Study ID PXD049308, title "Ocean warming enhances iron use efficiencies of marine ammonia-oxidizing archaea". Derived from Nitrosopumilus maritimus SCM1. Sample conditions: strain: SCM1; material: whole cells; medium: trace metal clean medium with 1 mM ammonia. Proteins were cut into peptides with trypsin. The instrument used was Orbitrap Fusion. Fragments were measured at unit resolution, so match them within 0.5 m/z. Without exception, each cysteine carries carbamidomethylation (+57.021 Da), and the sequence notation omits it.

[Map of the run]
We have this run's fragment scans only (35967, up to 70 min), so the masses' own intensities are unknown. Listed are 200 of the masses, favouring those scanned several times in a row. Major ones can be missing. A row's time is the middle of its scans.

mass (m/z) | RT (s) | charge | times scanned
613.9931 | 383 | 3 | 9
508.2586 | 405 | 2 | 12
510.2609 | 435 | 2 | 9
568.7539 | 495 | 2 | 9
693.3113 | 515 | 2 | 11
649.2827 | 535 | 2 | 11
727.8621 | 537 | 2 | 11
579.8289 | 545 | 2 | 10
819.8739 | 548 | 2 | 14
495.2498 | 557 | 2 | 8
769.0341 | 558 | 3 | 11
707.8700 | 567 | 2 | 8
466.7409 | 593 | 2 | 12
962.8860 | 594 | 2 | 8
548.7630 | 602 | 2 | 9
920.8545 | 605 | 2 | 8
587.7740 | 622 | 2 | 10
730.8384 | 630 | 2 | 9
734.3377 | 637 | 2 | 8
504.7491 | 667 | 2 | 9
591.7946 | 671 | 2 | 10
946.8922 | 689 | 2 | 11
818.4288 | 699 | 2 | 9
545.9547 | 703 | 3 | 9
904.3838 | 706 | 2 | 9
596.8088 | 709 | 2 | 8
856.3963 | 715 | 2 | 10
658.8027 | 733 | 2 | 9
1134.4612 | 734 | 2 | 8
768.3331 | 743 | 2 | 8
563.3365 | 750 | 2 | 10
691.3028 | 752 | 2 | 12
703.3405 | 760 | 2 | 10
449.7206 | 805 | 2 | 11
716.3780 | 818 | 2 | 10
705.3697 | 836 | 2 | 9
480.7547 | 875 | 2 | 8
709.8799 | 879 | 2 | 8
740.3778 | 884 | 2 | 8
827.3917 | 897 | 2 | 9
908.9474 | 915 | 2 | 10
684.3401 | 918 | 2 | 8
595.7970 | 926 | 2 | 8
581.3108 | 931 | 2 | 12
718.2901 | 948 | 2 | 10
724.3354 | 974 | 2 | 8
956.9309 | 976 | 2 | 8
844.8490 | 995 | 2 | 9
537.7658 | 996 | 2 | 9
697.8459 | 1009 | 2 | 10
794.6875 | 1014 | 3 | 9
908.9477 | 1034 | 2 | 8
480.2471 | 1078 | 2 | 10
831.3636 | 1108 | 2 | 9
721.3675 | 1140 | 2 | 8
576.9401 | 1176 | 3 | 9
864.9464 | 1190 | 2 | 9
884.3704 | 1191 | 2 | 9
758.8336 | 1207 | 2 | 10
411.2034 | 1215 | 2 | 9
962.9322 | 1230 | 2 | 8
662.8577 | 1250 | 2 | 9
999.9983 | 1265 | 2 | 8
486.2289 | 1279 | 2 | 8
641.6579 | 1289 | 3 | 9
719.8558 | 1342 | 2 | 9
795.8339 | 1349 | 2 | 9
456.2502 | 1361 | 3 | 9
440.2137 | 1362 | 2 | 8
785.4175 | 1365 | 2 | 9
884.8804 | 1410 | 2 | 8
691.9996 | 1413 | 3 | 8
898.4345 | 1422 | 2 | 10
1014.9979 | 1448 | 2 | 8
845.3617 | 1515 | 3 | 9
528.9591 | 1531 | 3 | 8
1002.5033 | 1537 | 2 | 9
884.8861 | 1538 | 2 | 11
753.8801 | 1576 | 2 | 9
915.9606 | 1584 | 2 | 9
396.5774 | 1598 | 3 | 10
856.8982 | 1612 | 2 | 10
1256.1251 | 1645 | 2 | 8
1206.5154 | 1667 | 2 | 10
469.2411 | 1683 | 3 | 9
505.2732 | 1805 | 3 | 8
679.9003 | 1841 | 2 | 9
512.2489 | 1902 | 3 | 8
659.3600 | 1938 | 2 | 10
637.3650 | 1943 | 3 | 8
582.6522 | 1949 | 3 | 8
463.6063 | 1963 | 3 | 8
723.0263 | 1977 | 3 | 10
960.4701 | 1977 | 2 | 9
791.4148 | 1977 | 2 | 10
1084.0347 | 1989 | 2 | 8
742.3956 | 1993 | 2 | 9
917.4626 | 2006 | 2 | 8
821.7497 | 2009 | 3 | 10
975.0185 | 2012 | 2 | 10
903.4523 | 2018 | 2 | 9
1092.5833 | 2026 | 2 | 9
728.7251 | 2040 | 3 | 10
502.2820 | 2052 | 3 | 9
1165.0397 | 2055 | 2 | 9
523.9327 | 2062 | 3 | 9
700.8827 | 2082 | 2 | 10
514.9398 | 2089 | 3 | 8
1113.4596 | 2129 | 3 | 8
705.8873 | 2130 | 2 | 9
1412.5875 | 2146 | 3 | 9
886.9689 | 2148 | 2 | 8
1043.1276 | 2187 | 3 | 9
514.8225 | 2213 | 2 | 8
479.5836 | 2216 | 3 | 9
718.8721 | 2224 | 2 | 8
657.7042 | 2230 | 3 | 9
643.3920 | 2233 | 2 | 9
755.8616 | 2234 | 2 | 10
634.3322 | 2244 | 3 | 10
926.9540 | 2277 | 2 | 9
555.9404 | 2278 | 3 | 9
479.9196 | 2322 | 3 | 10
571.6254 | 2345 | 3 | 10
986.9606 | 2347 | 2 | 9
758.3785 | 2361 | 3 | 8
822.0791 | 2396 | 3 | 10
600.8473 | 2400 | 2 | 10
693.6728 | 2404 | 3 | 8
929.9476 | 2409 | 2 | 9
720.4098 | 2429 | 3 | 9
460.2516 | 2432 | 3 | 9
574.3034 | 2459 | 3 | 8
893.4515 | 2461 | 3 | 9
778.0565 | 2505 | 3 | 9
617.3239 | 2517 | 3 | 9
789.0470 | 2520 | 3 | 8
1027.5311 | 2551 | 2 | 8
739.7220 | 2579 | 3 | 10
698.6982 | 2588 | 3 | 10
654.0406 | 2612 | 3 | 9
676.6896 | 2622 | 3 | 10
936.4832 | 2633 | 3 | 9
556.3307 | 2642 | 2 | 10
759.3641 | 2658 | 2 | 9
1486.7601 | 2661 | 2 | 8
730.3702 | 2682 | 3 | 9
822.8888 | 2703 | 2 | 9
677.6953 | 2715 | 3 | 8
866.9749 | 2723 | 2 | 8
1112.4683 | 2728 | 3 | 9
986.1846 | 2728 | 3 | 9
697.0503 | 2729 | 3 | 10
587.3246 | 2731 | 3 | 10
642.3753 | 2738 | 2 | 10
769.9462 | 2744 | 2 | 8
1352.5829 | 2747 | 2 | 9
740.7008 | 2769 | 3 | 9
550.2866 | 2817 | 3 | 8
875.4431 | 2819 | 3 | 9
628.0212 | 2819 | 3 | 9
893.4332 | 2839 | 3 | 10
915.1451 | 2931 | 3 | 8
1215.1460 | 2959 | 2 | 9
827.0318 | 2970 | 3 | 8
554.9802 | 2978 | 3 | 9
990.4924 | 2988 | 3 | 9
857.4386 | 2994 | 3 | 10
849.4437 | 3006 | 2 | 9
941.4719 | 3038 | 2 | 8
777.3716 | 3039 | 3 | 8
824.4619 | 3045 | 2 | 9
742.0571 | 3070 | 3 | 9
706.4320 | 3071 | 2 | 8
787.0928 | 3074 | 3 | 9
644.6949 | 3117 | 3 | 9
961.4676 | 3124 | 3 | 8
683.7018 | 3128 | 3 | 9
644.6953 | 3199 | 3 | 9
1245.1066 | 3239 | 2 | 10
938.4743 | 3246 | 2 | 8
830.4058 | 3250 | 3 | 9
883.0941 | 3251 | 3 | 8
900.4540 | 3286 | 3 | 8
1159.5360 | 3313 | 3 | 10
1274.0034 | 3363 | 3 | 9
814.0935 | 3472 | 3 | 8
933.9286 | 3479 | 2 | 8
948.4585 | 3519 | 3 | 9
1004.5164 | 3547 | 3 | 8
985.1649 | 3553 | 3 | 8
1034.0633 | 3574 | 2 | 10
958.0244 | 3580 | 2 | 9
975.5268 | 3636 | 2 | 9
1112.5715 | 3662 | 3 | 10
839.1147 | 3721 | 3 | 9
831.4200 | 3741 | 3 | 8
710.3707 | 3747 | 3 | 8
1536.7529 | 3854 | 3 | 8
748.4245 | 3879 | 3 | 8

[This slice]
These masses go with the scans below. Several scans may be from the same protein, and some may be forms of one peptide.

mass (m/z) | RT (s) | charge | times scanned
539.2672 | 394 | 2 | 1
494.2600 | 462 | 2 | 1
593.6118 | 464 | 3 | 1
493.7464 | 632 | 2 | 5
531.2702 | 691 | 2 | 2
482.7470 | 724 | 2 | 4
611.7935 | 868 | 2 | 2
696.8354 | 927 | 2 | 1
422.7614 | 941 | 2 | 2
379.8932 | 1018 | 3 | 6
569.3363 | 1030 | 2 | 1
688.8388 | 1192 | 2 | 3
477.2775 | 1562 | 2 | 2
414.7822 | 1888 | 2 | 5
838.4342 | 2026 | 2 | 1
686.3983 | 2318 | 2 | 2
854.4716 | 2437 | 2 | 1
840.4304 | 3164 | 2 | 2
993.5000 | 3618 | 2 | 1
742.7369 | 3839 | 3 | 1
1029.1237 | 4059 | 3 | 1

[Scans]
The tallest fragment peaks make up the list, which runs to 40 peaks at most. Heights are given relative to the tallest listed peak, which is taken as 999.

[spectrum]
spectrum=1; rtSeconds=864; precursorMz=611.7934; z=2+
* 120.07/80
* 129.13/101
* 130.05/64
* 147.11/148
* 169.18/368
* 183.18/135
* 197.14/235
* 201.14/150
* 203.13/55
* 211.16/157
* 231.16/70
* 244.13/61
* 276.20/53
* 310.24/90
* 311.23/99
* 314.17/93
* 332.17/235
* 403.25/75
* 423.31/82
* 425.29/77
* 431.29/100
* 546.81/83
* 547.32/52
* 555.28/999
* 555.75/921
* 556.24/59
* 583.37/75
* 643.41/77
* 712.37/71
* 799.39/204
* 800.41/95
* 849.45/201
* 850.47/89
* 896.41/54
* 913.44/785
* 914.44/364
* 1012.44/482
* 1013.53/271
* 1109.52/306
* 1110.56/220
Interpretation: IPVNSCEFEK (0.99)
Explained peaks: 147.11 [y1] | 276.20 [y2] | 423.31 [y3] | 712.37 [y5] | 799.39 [y6] | 913.44 [y7] | 1012.44 [y8] | 1109.52 [y9] | 555.28 [y9++] | 211.16 [b2] | 310.24 [b3] | 800.41 [b7] | 129.13 [y1-H2O] | 896.41 [y7-NH3] | 183.18 [a2] | 643.41 [a6] | 120.07 [imm. F] | 914.44 [y7 isotope] | 1013.53 [y8 isotope] | 1110.56 [y9 isotope]

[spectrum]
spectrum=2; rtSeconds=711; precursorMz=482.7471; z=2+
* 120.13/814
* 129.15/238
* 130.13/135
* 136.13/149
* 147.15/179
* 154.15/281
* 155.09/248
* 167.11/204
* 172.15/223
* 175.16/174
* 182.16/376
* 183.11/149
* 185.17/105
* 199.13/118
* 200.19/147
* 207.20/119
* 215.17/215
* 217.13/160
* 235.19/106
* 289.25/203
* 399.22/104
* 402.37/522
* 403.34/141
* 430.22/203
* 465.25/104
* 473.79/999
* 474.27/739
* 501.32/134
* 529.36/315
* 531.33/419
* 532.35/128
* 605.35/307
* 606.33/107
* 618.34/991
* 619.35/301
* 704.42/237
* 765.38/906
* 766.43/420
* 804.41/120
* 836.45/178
Interpretation: QAFSELNR (0.99)
Explained peaks: 175.16 [y1] | 289.25 [y2] | 402.37 [y3] | 531.33 [y4] | 618.34 [y5] | 765.38 [y6] | 836.45 [y7] | 200.19 [b2] | 182.16 [b2-H2O] | 172.15 [a2] | 473.79 [parent-H2O++] | 120.13 [imm. F] | 403.34 [y3 isotope] | 532.35 [y4 isotope] | 619.35 [y5 isotope] | 766.43 [y6 isotope]

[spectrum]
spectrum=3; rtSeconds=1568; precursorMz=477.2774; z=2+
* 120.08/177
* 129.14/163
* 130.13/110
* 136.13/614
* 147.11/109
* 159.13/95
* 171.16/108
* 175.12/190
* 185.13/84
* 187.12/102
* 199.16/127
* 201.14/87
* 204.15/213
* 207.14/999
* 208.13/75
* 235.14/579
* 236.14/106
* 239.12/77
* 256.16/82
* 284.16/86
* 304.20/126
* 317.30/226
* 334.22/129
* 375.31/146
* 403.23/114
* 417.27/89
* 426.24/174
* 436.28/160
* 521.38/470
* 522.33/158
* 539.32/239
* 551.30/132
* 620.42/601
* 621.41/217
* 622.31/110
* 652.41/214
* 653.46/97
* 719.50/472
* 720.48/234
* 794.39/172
Interpretation: AYVVGFIGK (0.99)
Explained peaks: 147.11 [y1] | 204.15 [y2] | 317.30 [y3] | 521.38 [y5] | 620.42 [y6] | 719.50 [y7] | 235.14 [b2] | 334.22 [b3] | 129.14 [y1-H2O] | 187.12 [y2-NH3] | 207.14 [a2] | 120.08 [imm. F] | 136.13 [imm. Y] | 522.33 [y5 isotope] | 621.41 [y6 isotope] | 720.48 [y7 isotope]

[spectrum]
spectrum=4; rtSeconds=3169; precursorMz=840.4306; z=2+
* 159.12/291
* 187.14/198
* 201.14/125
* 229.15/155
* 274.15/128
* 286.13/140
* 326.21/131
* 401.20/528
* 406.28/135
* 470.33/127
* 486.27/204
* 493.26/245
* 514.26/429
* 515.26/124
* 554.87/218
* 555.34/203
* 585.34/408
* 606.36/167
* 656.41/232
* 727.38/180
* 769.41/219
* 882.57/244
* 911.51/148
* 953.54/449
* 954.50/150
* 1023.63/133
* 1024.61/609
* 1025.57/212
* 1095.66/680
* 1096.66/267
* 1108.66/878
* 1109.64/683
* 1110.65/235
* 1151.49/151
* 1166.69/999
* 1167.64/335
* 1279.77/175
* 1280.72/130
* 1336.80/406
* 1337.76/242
Interpretation: DPMGLAAAALYLSCVK (0.99)
Explained peaks: 406.28 [y3] | 493.26 [y4] | 606.36 [y5] | 769.41 [y6] | 882.57 [y7] | 953.54 [y8] | 1024.61 [y9] | 1095.66 [y10] | 1166.69 [y11] | 1279.77 [y12] | 1336.80 [y13] | 401.20 [b4] | 514.26 [b5] | 585.34 [b6] | 656.41 [b7] | 727.38 [b8] | 911.51 [b10] | 229.15 [y2-NH3] | 326.21 [b3-H2O] | 486.27 [a5] | 515.26 [b5 isotope] | 954.50 [y8 isotope] | 1025.57 [y9 isotope] | 1096.66 [y10 isotope] | 1167.64 [y11 isotope] | 1280.72 [y12 isotope] | 1337.76 [y13 isotope]

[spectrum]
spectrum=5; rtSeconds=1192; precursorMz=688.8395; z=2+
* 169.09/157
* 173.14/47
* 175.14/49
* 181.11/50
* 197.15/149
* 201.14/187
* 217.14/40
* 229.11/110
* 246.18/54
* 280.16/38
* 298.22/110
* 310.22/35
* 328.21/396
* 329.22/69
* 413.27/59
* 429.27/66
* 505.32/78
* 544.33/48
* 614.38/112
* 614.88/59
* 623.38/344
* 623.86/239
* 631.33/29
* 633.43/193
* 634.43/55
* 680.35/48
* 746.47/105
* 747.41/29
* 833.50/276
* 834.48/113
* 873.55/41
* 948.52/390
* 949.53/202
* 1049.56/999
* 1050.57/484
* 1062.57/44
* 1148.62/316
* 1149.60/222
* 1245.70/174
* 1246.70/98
Interpretation: MPVTDSIQCVAR (0.99)
Explained peaks: 175.14 [y1] | 246.18 [y2] | 505.32 [y4] | 633.43 [y5] | 746.47 [y6] | 833.50 [y7] | 948.52 [y8] | 1049.56 [y9] | 1148.62 [y10] | 1245.70 [y11] | 623.38 [y11++] | 229.11 [b2] | 328.21 [b3] | 429.27 [b4] | 544.33 [b5] | 631.33 [b6] | 310.22 [b3-H2O] | 201.14 [a2] | 634.43 [y5 isotope] | 747.41 [y6 isotope] | 834.48 [y7 isotope] | 949.53 [y8 isotope] | 1050.57 [y9 isotope] | 1149.60 [y10 isotope] | 1246.70 [y11 isotope]

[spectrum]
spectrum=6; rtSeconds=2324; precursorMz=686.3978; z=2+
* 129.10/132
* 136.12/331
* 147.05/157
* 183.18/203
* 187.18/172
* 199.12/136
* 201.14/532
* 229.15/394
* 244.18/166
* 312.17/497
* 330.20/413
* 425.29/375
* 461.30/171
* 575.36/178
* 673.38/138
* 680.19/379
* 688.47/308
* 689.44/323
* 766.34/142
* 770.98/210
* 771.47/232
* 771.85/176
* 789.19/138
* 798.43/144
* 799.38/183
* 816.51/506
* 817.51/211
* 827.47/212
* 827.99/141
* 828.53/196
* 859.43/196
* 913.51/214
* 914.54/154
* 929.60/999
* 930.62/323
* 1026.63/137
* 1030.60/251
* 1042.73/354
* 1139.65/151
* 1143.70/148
Interpretation: DLTIIQNLNSIK (0.99)
Explained peaks: 147.05 [y1] | 461.30 [y4] | 688.47 [y6] | 816.51 [y7] | 929.60 [y8] | 1042.73 [y9] | 1143.70 [y10] | 229.15 [b2] | 330.20 [b3] | 798.43 [b7] | 129.10 [y1-H2O] | 799.38 [y7-NH3] | 312.17 [b3-H2O] | 425.29 [b4-H2O] | 201.14 [a2] | 817.51 [y7 isotope] | 930.62 [y8 isotope]

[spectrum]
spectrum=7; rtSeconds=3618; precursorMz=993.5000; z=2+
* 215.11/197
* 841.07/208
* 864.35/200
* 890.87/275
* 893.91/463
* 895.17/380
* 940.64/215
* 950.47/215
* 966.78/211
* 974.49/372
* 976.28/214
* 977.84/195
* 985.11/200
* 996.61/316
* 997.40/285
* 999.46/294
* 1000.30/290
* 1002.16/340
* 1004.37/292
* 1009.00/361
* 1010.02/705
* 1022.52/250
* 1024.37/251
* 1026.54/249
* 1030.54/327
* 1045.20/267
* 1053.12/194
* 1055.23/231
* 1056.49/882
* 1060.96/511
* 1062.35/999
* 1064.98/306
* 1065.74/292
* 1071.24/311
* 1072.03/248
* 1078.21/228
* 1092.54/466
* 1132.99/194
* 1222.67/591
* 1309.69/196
Interpretation: DVISDFSPSLILCAFSSK (0.60)
Explained peaks: 1222.67 [y11] | 1309.69 [y12] | 215.11 [b2]

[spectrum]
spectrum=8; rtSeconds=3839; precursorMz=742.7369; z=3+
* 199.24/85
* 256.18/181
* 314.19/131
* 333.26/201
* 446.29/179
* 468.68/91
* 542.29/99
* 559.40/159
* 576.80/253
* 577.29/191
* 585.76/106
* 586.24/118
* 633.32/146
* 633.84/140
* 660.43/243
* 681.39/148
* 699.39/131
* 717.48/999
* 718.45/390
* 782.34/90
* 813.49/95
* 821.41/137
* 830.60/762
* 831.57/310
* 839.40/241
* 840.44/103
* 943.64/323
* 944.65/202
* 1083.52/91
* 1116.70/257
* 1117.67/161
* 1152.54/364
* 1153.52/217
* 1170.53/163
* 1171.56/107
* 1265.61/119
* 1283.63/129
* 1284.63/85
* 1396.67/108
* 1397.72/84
Interpretation: DLHDAETGPFSILIGTILSAR (0.90)
Explained peaks: 333.26 [y3] | 446.29 [y4] | 559.40 [y5] | 660.43 [y6] | 717.48 [y7] | 830.60 [y8] | 943.64 [y9] | 681.39 [b6] | 782.34 [b7] | 839.40 [b8] | 468.68 [b9++] | 1083.52 [b10] | 542.29 [b10++] | 1170.53 [b11] | 586.24 [b11++] | 1283.63 [b12] | 1396.67 [b13] | 813.49 [y8-NH3] | 821.41 [b8-H2O] | 1152.54 [b11-H2O] | 576.80 [b11-H2O++] | 1265.61 [b12-H2O] | 633.32 [b12-H2O++] | 718.45 [y7 isotope] | 831.57 [y8 isotope] | 840.44 [b8 isotope] | 944.65 [y9 isotope] | 1153.52 [b11-H2O isotope] | 1171.56 [b11 isotope] | 1284.63 [b12 isotope] | 1397.72 [b13 isotope]

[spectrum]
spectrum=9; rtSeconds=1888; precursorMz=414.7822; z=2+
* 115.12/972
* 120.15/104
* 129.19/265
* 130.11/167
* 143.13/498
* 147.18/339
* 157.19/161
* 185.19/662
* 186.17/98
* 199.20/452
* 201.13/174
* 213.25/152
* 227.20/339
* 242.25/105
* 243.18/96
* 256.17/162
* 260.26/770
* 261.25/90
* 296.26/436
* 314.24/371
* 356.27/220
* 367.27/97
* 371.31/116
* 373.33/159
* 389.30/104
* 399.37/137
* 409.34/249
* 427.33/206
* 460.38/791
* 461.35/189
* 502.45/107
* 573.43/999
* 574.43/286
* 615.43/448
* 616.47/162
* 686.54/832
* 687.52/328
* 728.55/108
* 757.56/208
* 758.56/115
Interpretation: AALLSIIK (0.99)
Explained peaks: 147.18 [y1] | 260.26 [y2] | 373.33 [y3] | 460.38 [y4] | 573.43 [y5] | 686.54 [y6] | 757.56 [y7] | 143.13 [b2] | 256.17 [b3] | 129.19 [y1-H2O] | 242.25 [y2-H2O] | 356.27 [y3-NH3] | 115.12 [a2] | 461.35 [y4 isotope] | 574.43 [y5 isotope] | 687.52 [y6 isotope] | 758.56 [y7 isotope]

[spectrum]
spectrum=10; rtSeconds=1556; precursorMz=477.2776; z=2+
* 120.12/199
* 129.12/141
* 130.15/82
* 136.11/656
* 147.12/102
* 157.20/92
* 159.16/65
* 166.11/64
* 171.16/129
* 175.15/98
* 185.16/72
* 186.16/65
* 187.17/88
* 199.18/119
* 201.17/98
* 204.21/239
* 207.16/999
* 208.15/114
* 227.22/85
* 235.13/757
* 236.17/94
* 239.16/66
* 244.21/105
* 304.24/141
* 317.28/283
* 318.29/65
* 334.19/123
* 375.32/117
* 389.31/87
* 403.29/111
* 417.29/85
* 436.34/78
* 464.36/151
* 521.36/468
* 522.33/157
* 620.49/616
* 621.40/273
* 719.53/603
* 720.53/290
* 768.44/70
The same precursor as scan 3 and at about the same time. The peaks in common include scan 3's b2, b3, y1, y2, y3, y5, y6 and y7.
Interpretation: AYVVGFIGK (0.99)
Explained peaks: 147.12 [y1] | 204.21 [y2] | 317.28 [y3] | 464.36 [y4] | 521.36 [y5] | 620.49 [y6] | 719.53 [y7] | 235.13 [b2] | 334.19 [b3] | 129.12 [y1-H2O] | 187.17 [y2-NH3] | 207.16 [a2] | 120.12 [imm. F] | 136.11 [imm. Y] | 522.33 [y5 isotope] | 621.40 [y6 isotope] | 720.53 [y7 isotope]

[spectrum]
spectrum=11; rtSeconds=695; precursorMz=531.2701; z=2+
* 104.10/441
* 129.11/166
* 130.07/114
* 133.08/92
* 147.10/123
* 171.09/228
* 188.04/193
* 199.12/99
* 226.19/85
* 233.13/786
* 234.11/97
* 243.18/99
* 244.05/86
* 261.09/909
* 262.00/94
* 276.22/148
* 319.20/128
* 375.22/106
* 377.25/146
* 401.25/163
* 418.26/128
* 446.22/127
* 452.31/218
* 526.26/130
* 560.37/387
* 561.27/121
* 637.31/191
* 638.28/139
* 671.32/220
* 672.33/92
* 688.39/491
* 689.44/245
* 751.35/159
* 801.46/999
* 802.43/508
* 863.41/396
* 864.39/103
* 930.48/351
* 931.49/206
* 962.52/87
Interpretation: MEIQNAVEK (0.99)
Explained peaks: 147.10 [y1] | 276.22 [y2] | 375.22 [y3] | 446.22 [y4] | 560.37 [y5] | 688.39 [y6] | 801.46 [y7] | 401.25 [y7++] | 930.48 [y8] | 261.09 [b2] | 129.11 [y1-H2O] | 671.32 [y6-NH3] | 243.18 [b2-H2O] | 233.13 [a2] | 561.27 [y5 isotope] | 672.33 [y6-NH3 isotope] | 689.44 [y6 isotope] | 802.43 [y7 isotope] | 931.49 [y8 isotope]

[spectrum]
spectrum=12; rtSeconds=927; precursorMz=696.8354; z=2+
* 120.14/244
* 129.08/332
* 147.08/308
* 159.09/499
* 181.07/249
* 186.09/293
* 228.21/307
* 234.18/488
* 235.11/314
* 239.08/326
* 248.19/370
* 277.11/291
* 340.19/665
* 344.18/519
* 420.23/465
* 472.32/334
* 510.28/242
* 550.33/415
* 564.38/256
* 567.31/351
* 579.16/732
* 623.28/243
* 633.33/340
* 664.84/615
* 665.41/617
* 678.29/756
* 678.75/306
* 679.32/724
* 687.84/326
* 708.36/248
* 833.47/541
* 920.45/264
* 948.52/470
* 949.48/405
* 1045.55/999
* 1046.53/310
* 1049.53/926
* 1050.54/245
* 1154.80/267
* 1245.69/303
Compared with scan 5, this peptide measures about 15.99 Da heavier. The peaks in common include that scan's y5, y7, y8, y9, y11 and y11++. Shifted by that mass: scan 5's b3 to 344.18.
Interpretation: M(+15.99)PVTDSIQCVAR (0.90)
Explained peaks: 633.33 [y5] | 833.47 [y7] | 948.52 [y8] | 1049.53 [y9] | 1245.69 [y11] | 623.28 [y11++] | 344.18 [b3] | 228.21 [y2-H2O] | 120.14 [a1] | 687.84 [parent-H2O++] | 1050.54 [y9 isotope]

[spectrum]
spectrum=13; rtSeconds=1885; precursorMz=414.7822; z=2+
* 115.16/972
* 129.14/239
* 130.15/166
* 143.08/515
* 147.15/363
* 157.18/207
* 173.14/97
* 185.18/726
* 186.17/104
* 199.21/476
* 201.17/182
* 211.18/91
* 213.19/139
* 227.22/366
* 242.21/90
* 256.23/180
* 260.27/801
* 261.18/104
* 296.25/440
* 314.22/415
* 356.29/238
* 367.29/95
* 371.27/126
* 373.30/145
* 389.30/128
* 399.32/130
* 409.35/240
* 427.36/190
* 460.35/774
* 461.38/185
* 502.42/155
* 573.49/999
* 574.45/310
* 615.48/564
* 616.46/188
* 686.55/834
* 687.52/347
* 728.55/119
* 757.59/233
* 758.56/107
The same precursor as scan 9 and at about the same time. The peaks in common include scan 9's b3, y1, y2, y3, y4, y5, y6 and y7.
Interpretation: AALLSIIK (0.99)
Explained peaks: 147.15 [y1] | 260.27 [y2] | 373.30 [y3] | 460.35 [y4] | 573.49 [y5] | 686.55 [y6] | 757.59 [y7] | 143.08 [b2] | 256.23 [b3] | 129.14 [y1-H2O] | 242.21 [y2-H2O] | 356.29 [y3-NH3] | 115.16 [a2] | 461.38 [y4 isotope] | 574.45 [y5 isotope] | 687.52 [y6 isotope] | 758.56 [y7 isotope]

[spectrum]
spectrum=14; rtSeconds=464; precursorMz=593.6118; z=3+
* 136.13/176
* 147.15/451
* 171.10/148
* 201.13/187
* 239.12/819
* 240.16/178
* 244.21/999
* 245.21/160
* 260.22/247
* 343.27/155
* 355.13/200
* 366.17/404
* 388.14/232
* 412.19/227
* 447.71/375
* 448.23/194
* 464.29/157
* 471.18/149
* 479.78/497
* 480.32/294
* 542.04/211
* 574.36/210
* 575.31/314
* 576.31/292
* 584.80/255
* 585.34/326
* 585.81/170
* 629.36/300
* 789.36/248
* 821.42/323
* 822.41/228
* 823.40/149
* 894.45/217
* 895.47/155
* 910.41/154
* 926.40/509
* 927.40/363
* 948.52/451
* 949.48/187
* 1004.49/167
Interpretation: GSSGVVQCTNCGQTVPK (0.90)
Explained peaks: 147.15 [y1] | 244.21 [y2] | 343.27 [y3] | 629.36 [y6] | 789.36 [y7] | 1004.49 [y9] | 388.14 [b5]

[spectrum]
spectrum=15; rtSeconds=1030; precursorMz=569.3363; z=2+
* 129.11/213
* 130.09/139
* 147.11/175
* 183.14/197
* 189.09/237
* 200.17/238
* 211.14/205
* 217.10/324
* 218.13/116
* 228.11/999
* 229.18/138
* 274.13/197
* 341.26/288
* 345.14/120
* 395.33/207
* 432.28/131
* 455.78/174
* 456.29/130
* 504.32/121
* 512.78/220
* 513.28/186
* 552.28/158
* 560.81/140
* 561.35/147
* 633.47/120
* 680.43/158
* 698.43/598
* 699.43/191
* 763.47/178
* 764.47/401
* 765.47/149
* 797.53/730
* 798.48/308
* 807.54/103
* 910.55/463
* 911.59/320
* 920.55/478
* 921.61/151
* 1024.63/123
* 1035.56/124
Interpretation: LNLVEHTLAK (0.99)
Explained peaks: 147.11 [y1] | 218.13 [y2] | 432.28 [y4] | 698.43 [y6] | 797.53 [y7] | 910.55 [y8] | 455.78 [y8++] | 1024.63 [y9] | 512.78 [y9++] | 228.11 [b2] | 341.26 [b3] | 807.54 [b7] | 920.55 [b8] | 129.11 [y1-H2O] | 680.43 [y6-H2O] | 211.14 [b2-NH3] | 200.17 [a2 or y2-H2O] | 552.28 [b5-NH3 or y5-NH3] | 699.43 [y6 isotope] | 798.48 [y7 isotope] | 911.59 [y8 isotope] | 921.61 [b8 isotope]

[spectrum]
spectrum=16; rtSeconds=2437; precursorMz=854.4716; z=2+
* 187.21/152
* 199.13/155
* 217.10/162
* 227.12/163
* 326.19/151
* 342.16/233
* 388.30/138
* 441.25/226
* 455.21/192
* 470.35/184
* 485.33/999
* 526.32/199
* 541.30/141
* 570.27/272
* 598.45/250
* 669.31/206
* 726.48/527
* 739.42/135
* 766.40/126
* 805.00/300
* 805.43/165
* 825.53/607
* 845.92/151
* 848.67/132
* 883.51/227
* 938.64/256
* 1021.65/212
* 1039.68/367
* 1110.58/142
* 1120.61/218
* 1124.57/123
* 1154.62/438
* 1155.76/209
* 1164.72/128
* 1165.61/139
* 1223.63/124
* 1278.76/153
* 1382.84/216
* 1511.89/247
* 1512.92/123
Interpretation: VPEDLDTLVQLPGVGR (0.99)
Explained peaks: 388.30 [y4] | 485.33 [y5] | 598.45 [y6] | 726.48 [y7] | 825.53 [y8] | 938.64 [y9] | 1039.68 [y10] | 1154.62 [y11] | 1382.84 [y13] | 1511.89 [y14] | 805.00 [y15++] | 326.19 [b3] | 441.25 [b4] | 669.31 [b6] | 883.51 [b8] | 1110.58 [b10] | 1223.63 [b11] | 1021.65 [y10-H2O] | 526.32 [a5] | 1155.76 [y11 isotope] | 1512.92 [y14 isotope]

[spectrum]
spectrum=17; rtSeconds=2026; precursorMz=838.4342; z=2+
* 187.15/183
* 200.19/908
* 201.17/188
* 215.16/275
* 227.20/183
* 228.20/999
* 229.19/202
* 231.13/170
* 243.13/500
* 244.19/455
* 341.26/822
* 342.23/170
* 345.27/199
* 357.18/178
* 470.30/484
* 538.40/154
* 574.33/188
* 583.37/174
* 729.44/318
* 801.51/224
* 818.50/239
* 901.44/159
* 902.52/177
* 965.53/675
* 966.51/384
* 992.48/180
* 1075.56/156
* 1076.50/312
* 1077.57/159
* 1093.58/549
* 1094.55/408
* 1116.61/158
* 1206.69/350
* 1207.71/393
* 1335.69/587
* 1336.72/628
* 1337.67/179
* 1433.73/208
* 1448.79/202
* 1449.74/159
Interpretation: NLIELQFEDTQTPK (0.99)
Explained peaks: 345.27 [y3] | 574.33 [y5] | 818.50 [y7] | 965.53 [y8] | 1093.58 [y9] | 1206.69 [y10] | 1335.69 [y11] | 1448.79 [y12] | 228.20 [b2] | 341.26 [b3] | 470.30 [b4] | 583.37 [b5] | 227.20 [y2-NH3] | 801.51 [y7-NH3] | 1075.56 [y9-H2O] | 1076.50 [y9-NH3] | 538.40 [y9-H2O++] | 200.19 [a2] | 966.51 [y8 isotope] | 1077.57 [y9-NH3 isotope] | 1094.55 [y9 isotope] | 1449.74 [y12 isotope]

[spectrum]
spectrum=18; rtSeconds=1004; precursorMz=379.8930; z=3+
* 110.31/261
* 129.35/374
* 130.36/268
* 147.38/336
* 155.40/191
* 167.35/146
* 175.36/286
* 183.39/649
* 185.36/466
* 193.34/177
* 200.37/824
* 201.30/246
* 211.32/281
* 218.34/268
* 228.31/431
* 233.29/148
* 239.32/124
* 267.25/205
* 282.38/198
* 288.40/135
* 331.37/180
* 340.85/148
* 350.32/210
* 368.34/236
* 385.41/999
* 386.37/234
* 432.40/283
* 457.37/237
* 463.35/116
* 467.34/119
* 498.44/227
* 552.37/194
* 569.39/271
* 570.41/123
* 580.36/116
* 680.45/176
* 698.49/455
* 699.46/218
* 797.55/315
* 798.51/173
The same neutral mass as scan 15, at another charge and at about the same time. Shared peaks include scan 15's b2, y1, y2, y4, y6 and y7.
Interpretation: LNLVEHTLAK (0.99)
Explained peaks: 147.38 [y1] | 218.34 [y2] | 331.37 [y3] | 432.40 [y4] | 698.49 [y6] | 797.55 [y7] | 228.31 [b2] | 680.45 [y6-H2O] | 200.37 [a2 or y2-H2O] | 552.37 [y5-NH3 or b5-NH3] | 569.39 [y5 or b5] | 110.31 [imm. H] | 699.46 [y6 isotope] | 798.51 [y7 isotope]

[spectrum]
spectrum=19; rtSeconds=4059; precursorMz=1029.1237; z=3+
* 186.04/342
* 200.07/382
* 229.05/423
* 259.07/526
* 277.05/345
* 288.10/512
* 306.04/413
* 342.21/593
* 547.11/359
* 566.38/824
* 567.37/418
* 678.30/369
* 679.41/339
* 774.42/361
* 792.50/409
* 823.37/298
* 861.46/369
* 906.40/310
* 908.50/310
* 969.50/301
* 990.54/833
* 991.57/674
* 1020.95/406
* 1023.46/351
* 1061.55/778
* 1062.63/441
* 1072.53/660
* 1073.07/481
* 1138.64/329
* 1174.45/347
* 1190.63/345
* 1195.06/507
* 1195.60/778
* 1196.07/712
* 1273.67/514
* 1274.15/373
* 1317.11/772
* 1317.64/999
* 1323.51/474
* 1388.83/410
Interpretation: DILVANIDGEYCATDDSCTHSGASLSEGK (0.90)
Explained peaks: 1174.45 [y22++] | 1323.51 [y25++] | 229.05 [b2] | 342.21 [b3] | 186.04 [y2-H2O]

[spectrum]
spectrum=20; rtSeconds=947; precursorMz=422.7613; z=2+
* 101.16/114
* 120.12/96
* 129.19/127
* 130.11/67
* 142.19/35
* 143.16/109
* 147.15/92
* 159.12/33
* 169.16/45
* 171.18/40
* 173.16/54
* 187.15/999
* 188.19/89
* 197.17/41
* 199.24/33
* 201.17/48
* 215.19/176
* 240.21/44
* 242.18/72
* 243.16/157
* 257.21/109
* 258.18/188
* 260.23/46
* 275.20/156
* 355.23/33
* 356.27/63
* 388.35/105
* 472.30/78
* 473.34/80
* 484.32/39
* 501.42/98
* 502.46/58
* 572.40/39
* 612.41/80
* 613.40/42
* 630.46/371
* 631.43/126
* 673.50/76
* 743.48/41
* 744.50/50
Interpretation: DVEKIIK (0.99)
Explained peaks: 147.15 [y1] | 260.23 [y2] | 501.42 [y4] | 630.46 [y5] | 215.19 [b2] | 472.30 [b4] | 129.19 [y1-H2O] | 242.18 [y2-H2O] | 243.16 [y2-NH3] | 355.23 [y3-H2O] | 484.32 [y4-NH3] | 612.41 [y5-H2O] | 197.17 [b2-H2O] | 187.15 [a2] | 631.43 [y5 isotope]

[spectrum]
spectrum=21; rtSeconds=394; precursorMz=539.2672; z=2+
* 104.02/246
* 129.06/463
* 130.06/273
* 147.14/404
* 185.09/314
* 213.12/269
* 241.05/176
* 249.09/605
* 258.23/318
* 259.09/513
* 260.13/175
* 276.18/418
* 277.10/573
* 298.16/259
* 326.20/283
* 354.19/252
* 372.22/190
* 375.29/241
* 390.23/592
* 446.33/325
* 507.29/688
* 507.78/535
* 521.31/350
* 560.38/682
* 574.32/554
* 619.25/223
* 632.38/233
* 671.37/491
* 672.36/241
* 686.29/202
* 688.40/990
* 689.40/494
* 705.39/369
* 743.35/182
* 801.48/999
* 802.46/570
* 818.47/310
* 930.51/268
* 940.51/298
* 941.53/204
Compared with scan 11, the neutral mass is about 15.99 Da heavier. Shared peaks include that scan's y1, y2, y3, y4, y5, y6, y7 and y8. Shifted by that mass: that scan's b2 to 277.10.
Interpretation: M(+15.99)EIQNAVEK (0.99)
Explained peaks: 147.14 [y1] | 276.18 [y2] | 375.29 [y3] | 446.33 [y4] | 560.38 [y5] | 688.40 [y6] | 801.48 [y7] | 930.51 [y8] | 277.10 [b2] | 390.23 [b3] | 632.38 [b5] | 129.06 [y1-H2O] | 259.09 [b2-H2O] | 372.22 [b3-H2O] | 686.29 [b6-NH3] | 249.09 [a2] | 689.40 [y6 isotope]

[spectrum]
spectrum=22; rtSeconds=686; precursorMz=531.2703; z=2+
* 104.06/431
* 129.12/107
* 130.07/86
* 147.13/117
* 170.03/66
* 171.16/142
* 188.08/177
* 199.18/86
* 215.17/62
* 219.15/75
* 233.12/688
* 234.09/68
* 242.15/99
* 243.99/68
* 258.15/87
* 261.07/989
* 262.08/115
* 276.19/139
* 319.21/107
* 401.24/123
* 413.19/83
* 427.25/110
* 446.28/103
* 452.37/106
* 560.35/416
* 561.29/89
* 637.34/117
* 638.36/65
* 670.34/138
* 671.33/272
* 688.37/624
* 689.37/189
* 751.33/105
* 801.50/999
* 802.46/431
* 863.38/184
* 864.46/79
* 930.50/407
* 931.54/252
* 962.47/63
The same precursor as scan 11 and at about the same time. The peaks in common include that scan's y1, y2, y4, y5, y6, y7, y7++ and y8.
Interpretation: MEIQNAVEK (0.99)
Explained peaks: 147.13 [y1] | 276.19 [y2] | 446.28 [y4] | 560.35 [y5] | 688.37 [y6] | 801.50 [y7] | 401.24 [y7++] | 930.50 [y8] | 261.07 [b2] | 129.12 [y1-H2O] | 258.15 [y2-H2O] | 671.33 [y6-NH3] | 243.99 [b2-NH3] | 233.12 [a2] | 670.34 [b6-NH3 or y6-H2O] | 561.29 [y5 isotope] | 689.37 [y6 isotope] | 802.46 [y7 isotope] | 931.54 [y8 isotope]

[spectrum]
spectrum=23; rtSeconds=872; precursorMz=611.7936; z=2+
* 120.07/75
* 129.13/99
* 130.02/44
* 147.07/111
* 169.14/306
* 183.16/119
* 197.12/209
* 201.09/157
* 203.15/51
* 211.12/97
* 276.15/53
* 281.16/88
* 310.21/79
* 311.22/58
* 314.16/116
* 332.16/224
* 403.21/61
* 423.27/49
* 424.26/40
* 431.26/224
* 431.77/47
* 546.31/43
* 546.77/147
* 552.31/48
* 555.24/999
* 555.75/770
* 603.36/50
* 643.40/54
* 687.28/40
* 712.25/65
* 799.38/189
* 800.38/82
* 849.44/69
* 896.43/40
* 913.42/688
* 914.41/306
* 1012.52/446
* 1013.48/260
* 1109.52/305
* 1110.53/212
The same precursor as scan 1 and at about the same time. The peaks in common include that scan's y2, y3, y5, y6, y7, y8, y9 and y9++.
Interpretation: IPVNSCEFEK (0.99)
Explained peaks: 147.07 [y1] | 276.15 [y2] | 423.27 [y3] | 552.31 [y4] | 712.25 [y5] | 799.38 [y6] | 913.42 [y7] | 1012.52 [y8] | 1109.52 [y9] | 555.24 [y9++] | 211.12 [b2] | 310.21 [b3] | 424.26 [b4] | 800.38 [b7] | 129.13 [y1-H2O] | 896.43 [y7-NH3] | 546.31 [y9-H2O++] | 183.16 [a2] | 643.40 [a6] | 120.07 [imm. F] | 914.41 [y7 isotope] | 1013.48 [y8 isotope] | 1110.53 [y9 isotope]

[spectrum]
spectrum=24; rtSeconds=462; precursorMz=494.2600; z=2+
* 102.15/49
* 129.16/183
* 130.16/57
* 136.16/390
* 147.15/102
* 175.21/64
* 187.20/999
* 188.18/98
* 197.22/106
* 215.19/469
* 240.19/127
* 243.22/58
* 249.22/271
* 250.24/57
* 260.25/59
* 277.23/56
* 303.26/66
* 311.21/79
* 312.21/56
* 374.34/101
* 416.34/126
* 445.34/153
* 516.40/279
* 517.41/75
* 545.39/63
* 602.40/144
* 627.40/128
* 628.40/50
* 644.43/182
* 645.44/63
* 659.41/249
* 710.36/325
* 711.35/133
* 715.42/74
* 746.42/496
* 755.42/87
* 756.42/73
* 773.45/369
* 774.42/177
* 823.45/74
Interpretation: DVEQAANIK (0.99)
Explained peaks: 147.15 [y1] | 260.25 [y2] | 374.34 [y3] | 445.34 [y4] | 516.40 [y5] | 644.43 [y6] | 773.45 [y7] | 215.19 [b2] | 129.16 [y1-H2O] | 243.22 [y2-NH3] | 627.40 [y6-NH3] | 755.42 [y7-H2O] | 197.22 [b2-H2O] | 710.36 [b7-H2O] | 823.45 [b8-H2O] | 187.20 [a2] | 517.41 [y5 isotope] | 628.40 [y6-NH3 isotope] | 645.44 [y6 isotope] | 774.42 [y7 isotope]

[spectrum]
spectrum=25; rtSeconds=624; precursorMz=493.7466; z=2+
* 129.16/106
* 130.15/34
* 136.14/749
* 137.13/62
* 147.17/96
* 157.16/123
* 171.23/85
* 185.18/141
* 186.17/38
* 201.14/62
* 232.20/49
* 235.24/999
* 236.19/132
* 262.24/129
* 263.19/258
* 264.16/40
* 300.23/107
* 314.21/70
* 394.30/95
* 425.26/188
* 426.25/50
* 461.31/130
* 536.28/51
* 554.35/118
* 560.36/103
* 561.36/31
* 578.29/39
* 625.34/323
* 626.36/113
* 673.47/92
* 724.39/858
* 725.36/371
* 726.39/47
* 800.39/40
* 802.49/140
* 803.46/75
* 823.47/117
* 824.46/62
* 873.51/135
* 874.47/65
Interpretation: YVVAEYDK (0.99)
Explained peaks: 147.17 [y1] | 262.24 [y2] | 425.26 [y3] | 554.35 [y4] | 625.34 [y5] | 724.39 [y6] | 823.47 [y7] | 263.19 [b2] | 129.16 [y1-H2O] | 536.28 [y4-H2O] | 235.24 [a2] | 426.25 [y3 isotope] | 626.36 [y5 isotope] | 824.46 [y7 isotope]

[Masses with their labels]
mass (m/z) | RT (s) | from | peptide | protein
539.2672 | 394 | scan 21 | M(+15.99)EIQNAVEK | Roadblock/LAMTOR2 domain-containing protein (A9A1X1)
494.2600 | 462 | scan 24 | DVEQAANIK | tfb
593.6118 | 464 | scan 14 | GSSGVVQCTNCGQTVPK | Ribosomal protein S26E (A9A2A8)
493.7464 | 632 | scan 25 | YVVAEYDK | Roadblock/LAMTOR2 domain-containing protein (A9A1X1)
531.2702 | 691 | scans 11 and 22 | MEIQNAVEK | Roadblock/LAMTOR2 domain-containing protein (A9A1X1)
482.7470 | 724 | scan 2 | QAFSELNR | tfb
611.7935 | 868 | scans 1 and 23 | IPVNSCEFEK | cbiD
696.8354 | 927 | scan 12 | M(+15.99)PVTDSIQCVAR | tfb
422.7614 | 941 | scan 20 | DVEKIIK | nth
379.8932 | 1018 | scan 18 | LNLVEHTLAK | Ribosomal protein S26E (A9A2A8)
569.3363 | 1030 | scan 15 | LNLVEHTLAK | Ribosomal protein S26E (A9A2A8)
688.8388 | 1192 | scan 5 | MPVTDSIQCVAR | tfb
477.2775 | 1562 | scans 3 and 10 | AYVVGFIGK | cbiD
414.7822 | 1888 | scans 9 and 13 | AALLSIIK | cbiD
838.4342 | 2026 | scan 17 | NLIELQFEDTQTPK | Uncharacterized protein (A9A4R8)
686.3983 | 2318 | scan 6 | DLTIIQNLNSIK | dihydropteroate synthase (A9A5Y8)
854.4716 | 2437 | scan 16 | VPEDLDTLVQLPGVGR | nth
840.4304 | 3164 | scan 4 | DPMGLAAAALYLSCVK | tfb
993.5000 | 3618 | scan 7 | DVISDFSPSLILCAFSSK (uncertain) | dihydropteroate synthase (A9A5Y8), if the peptide is right
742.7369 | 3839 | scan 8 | DLHDAETGPFSILIGTILSAR | nth
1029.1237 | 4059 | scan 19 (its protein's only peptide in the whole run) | DILVANIDGEYCATDDSCTHSGASLSEGK | Rieske (2Fe-2S) domain protein (A9A420) (rests on one peptide)

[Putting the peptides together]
- Scans 1, 3, 9, 10, 13 and 23: 3 peptides of Cobalt-precorrin-5B C(1)-methyltransferase (cbiD, A9A122). These scans cover residues 23-30, 49-58 and 252-260 of its 361 residues.
- Scans 2, 4, 5, 12 and 24: 4 peptides of Transcription initiation factor IIB (tfb, A9A511). These scans cover residues 119-126, 182-190, 209-220 and 252-267 of its 301 residues.
- Scans 8, 16 and 20: 3 peptides of Endonuclease III (nth, A9A543). These scans cover residues 27-47, 77-83 and 110-125 of its 218 residues.
- Scans 11, 21, 22 and 25: 2 peptides of Roadblock/LAMTOR2 domain-containing protein (Nmar_0196, A9A1X1). These scans cover residues 1-9 and 73-80 of its 115 residues.
- Scans 14, 15 and 18: 2 peptides of Ribosomal protein S26E (Nmar_0923, A9A2A8). These scans cover residues 16-32 and 42-51 of its 95 residues.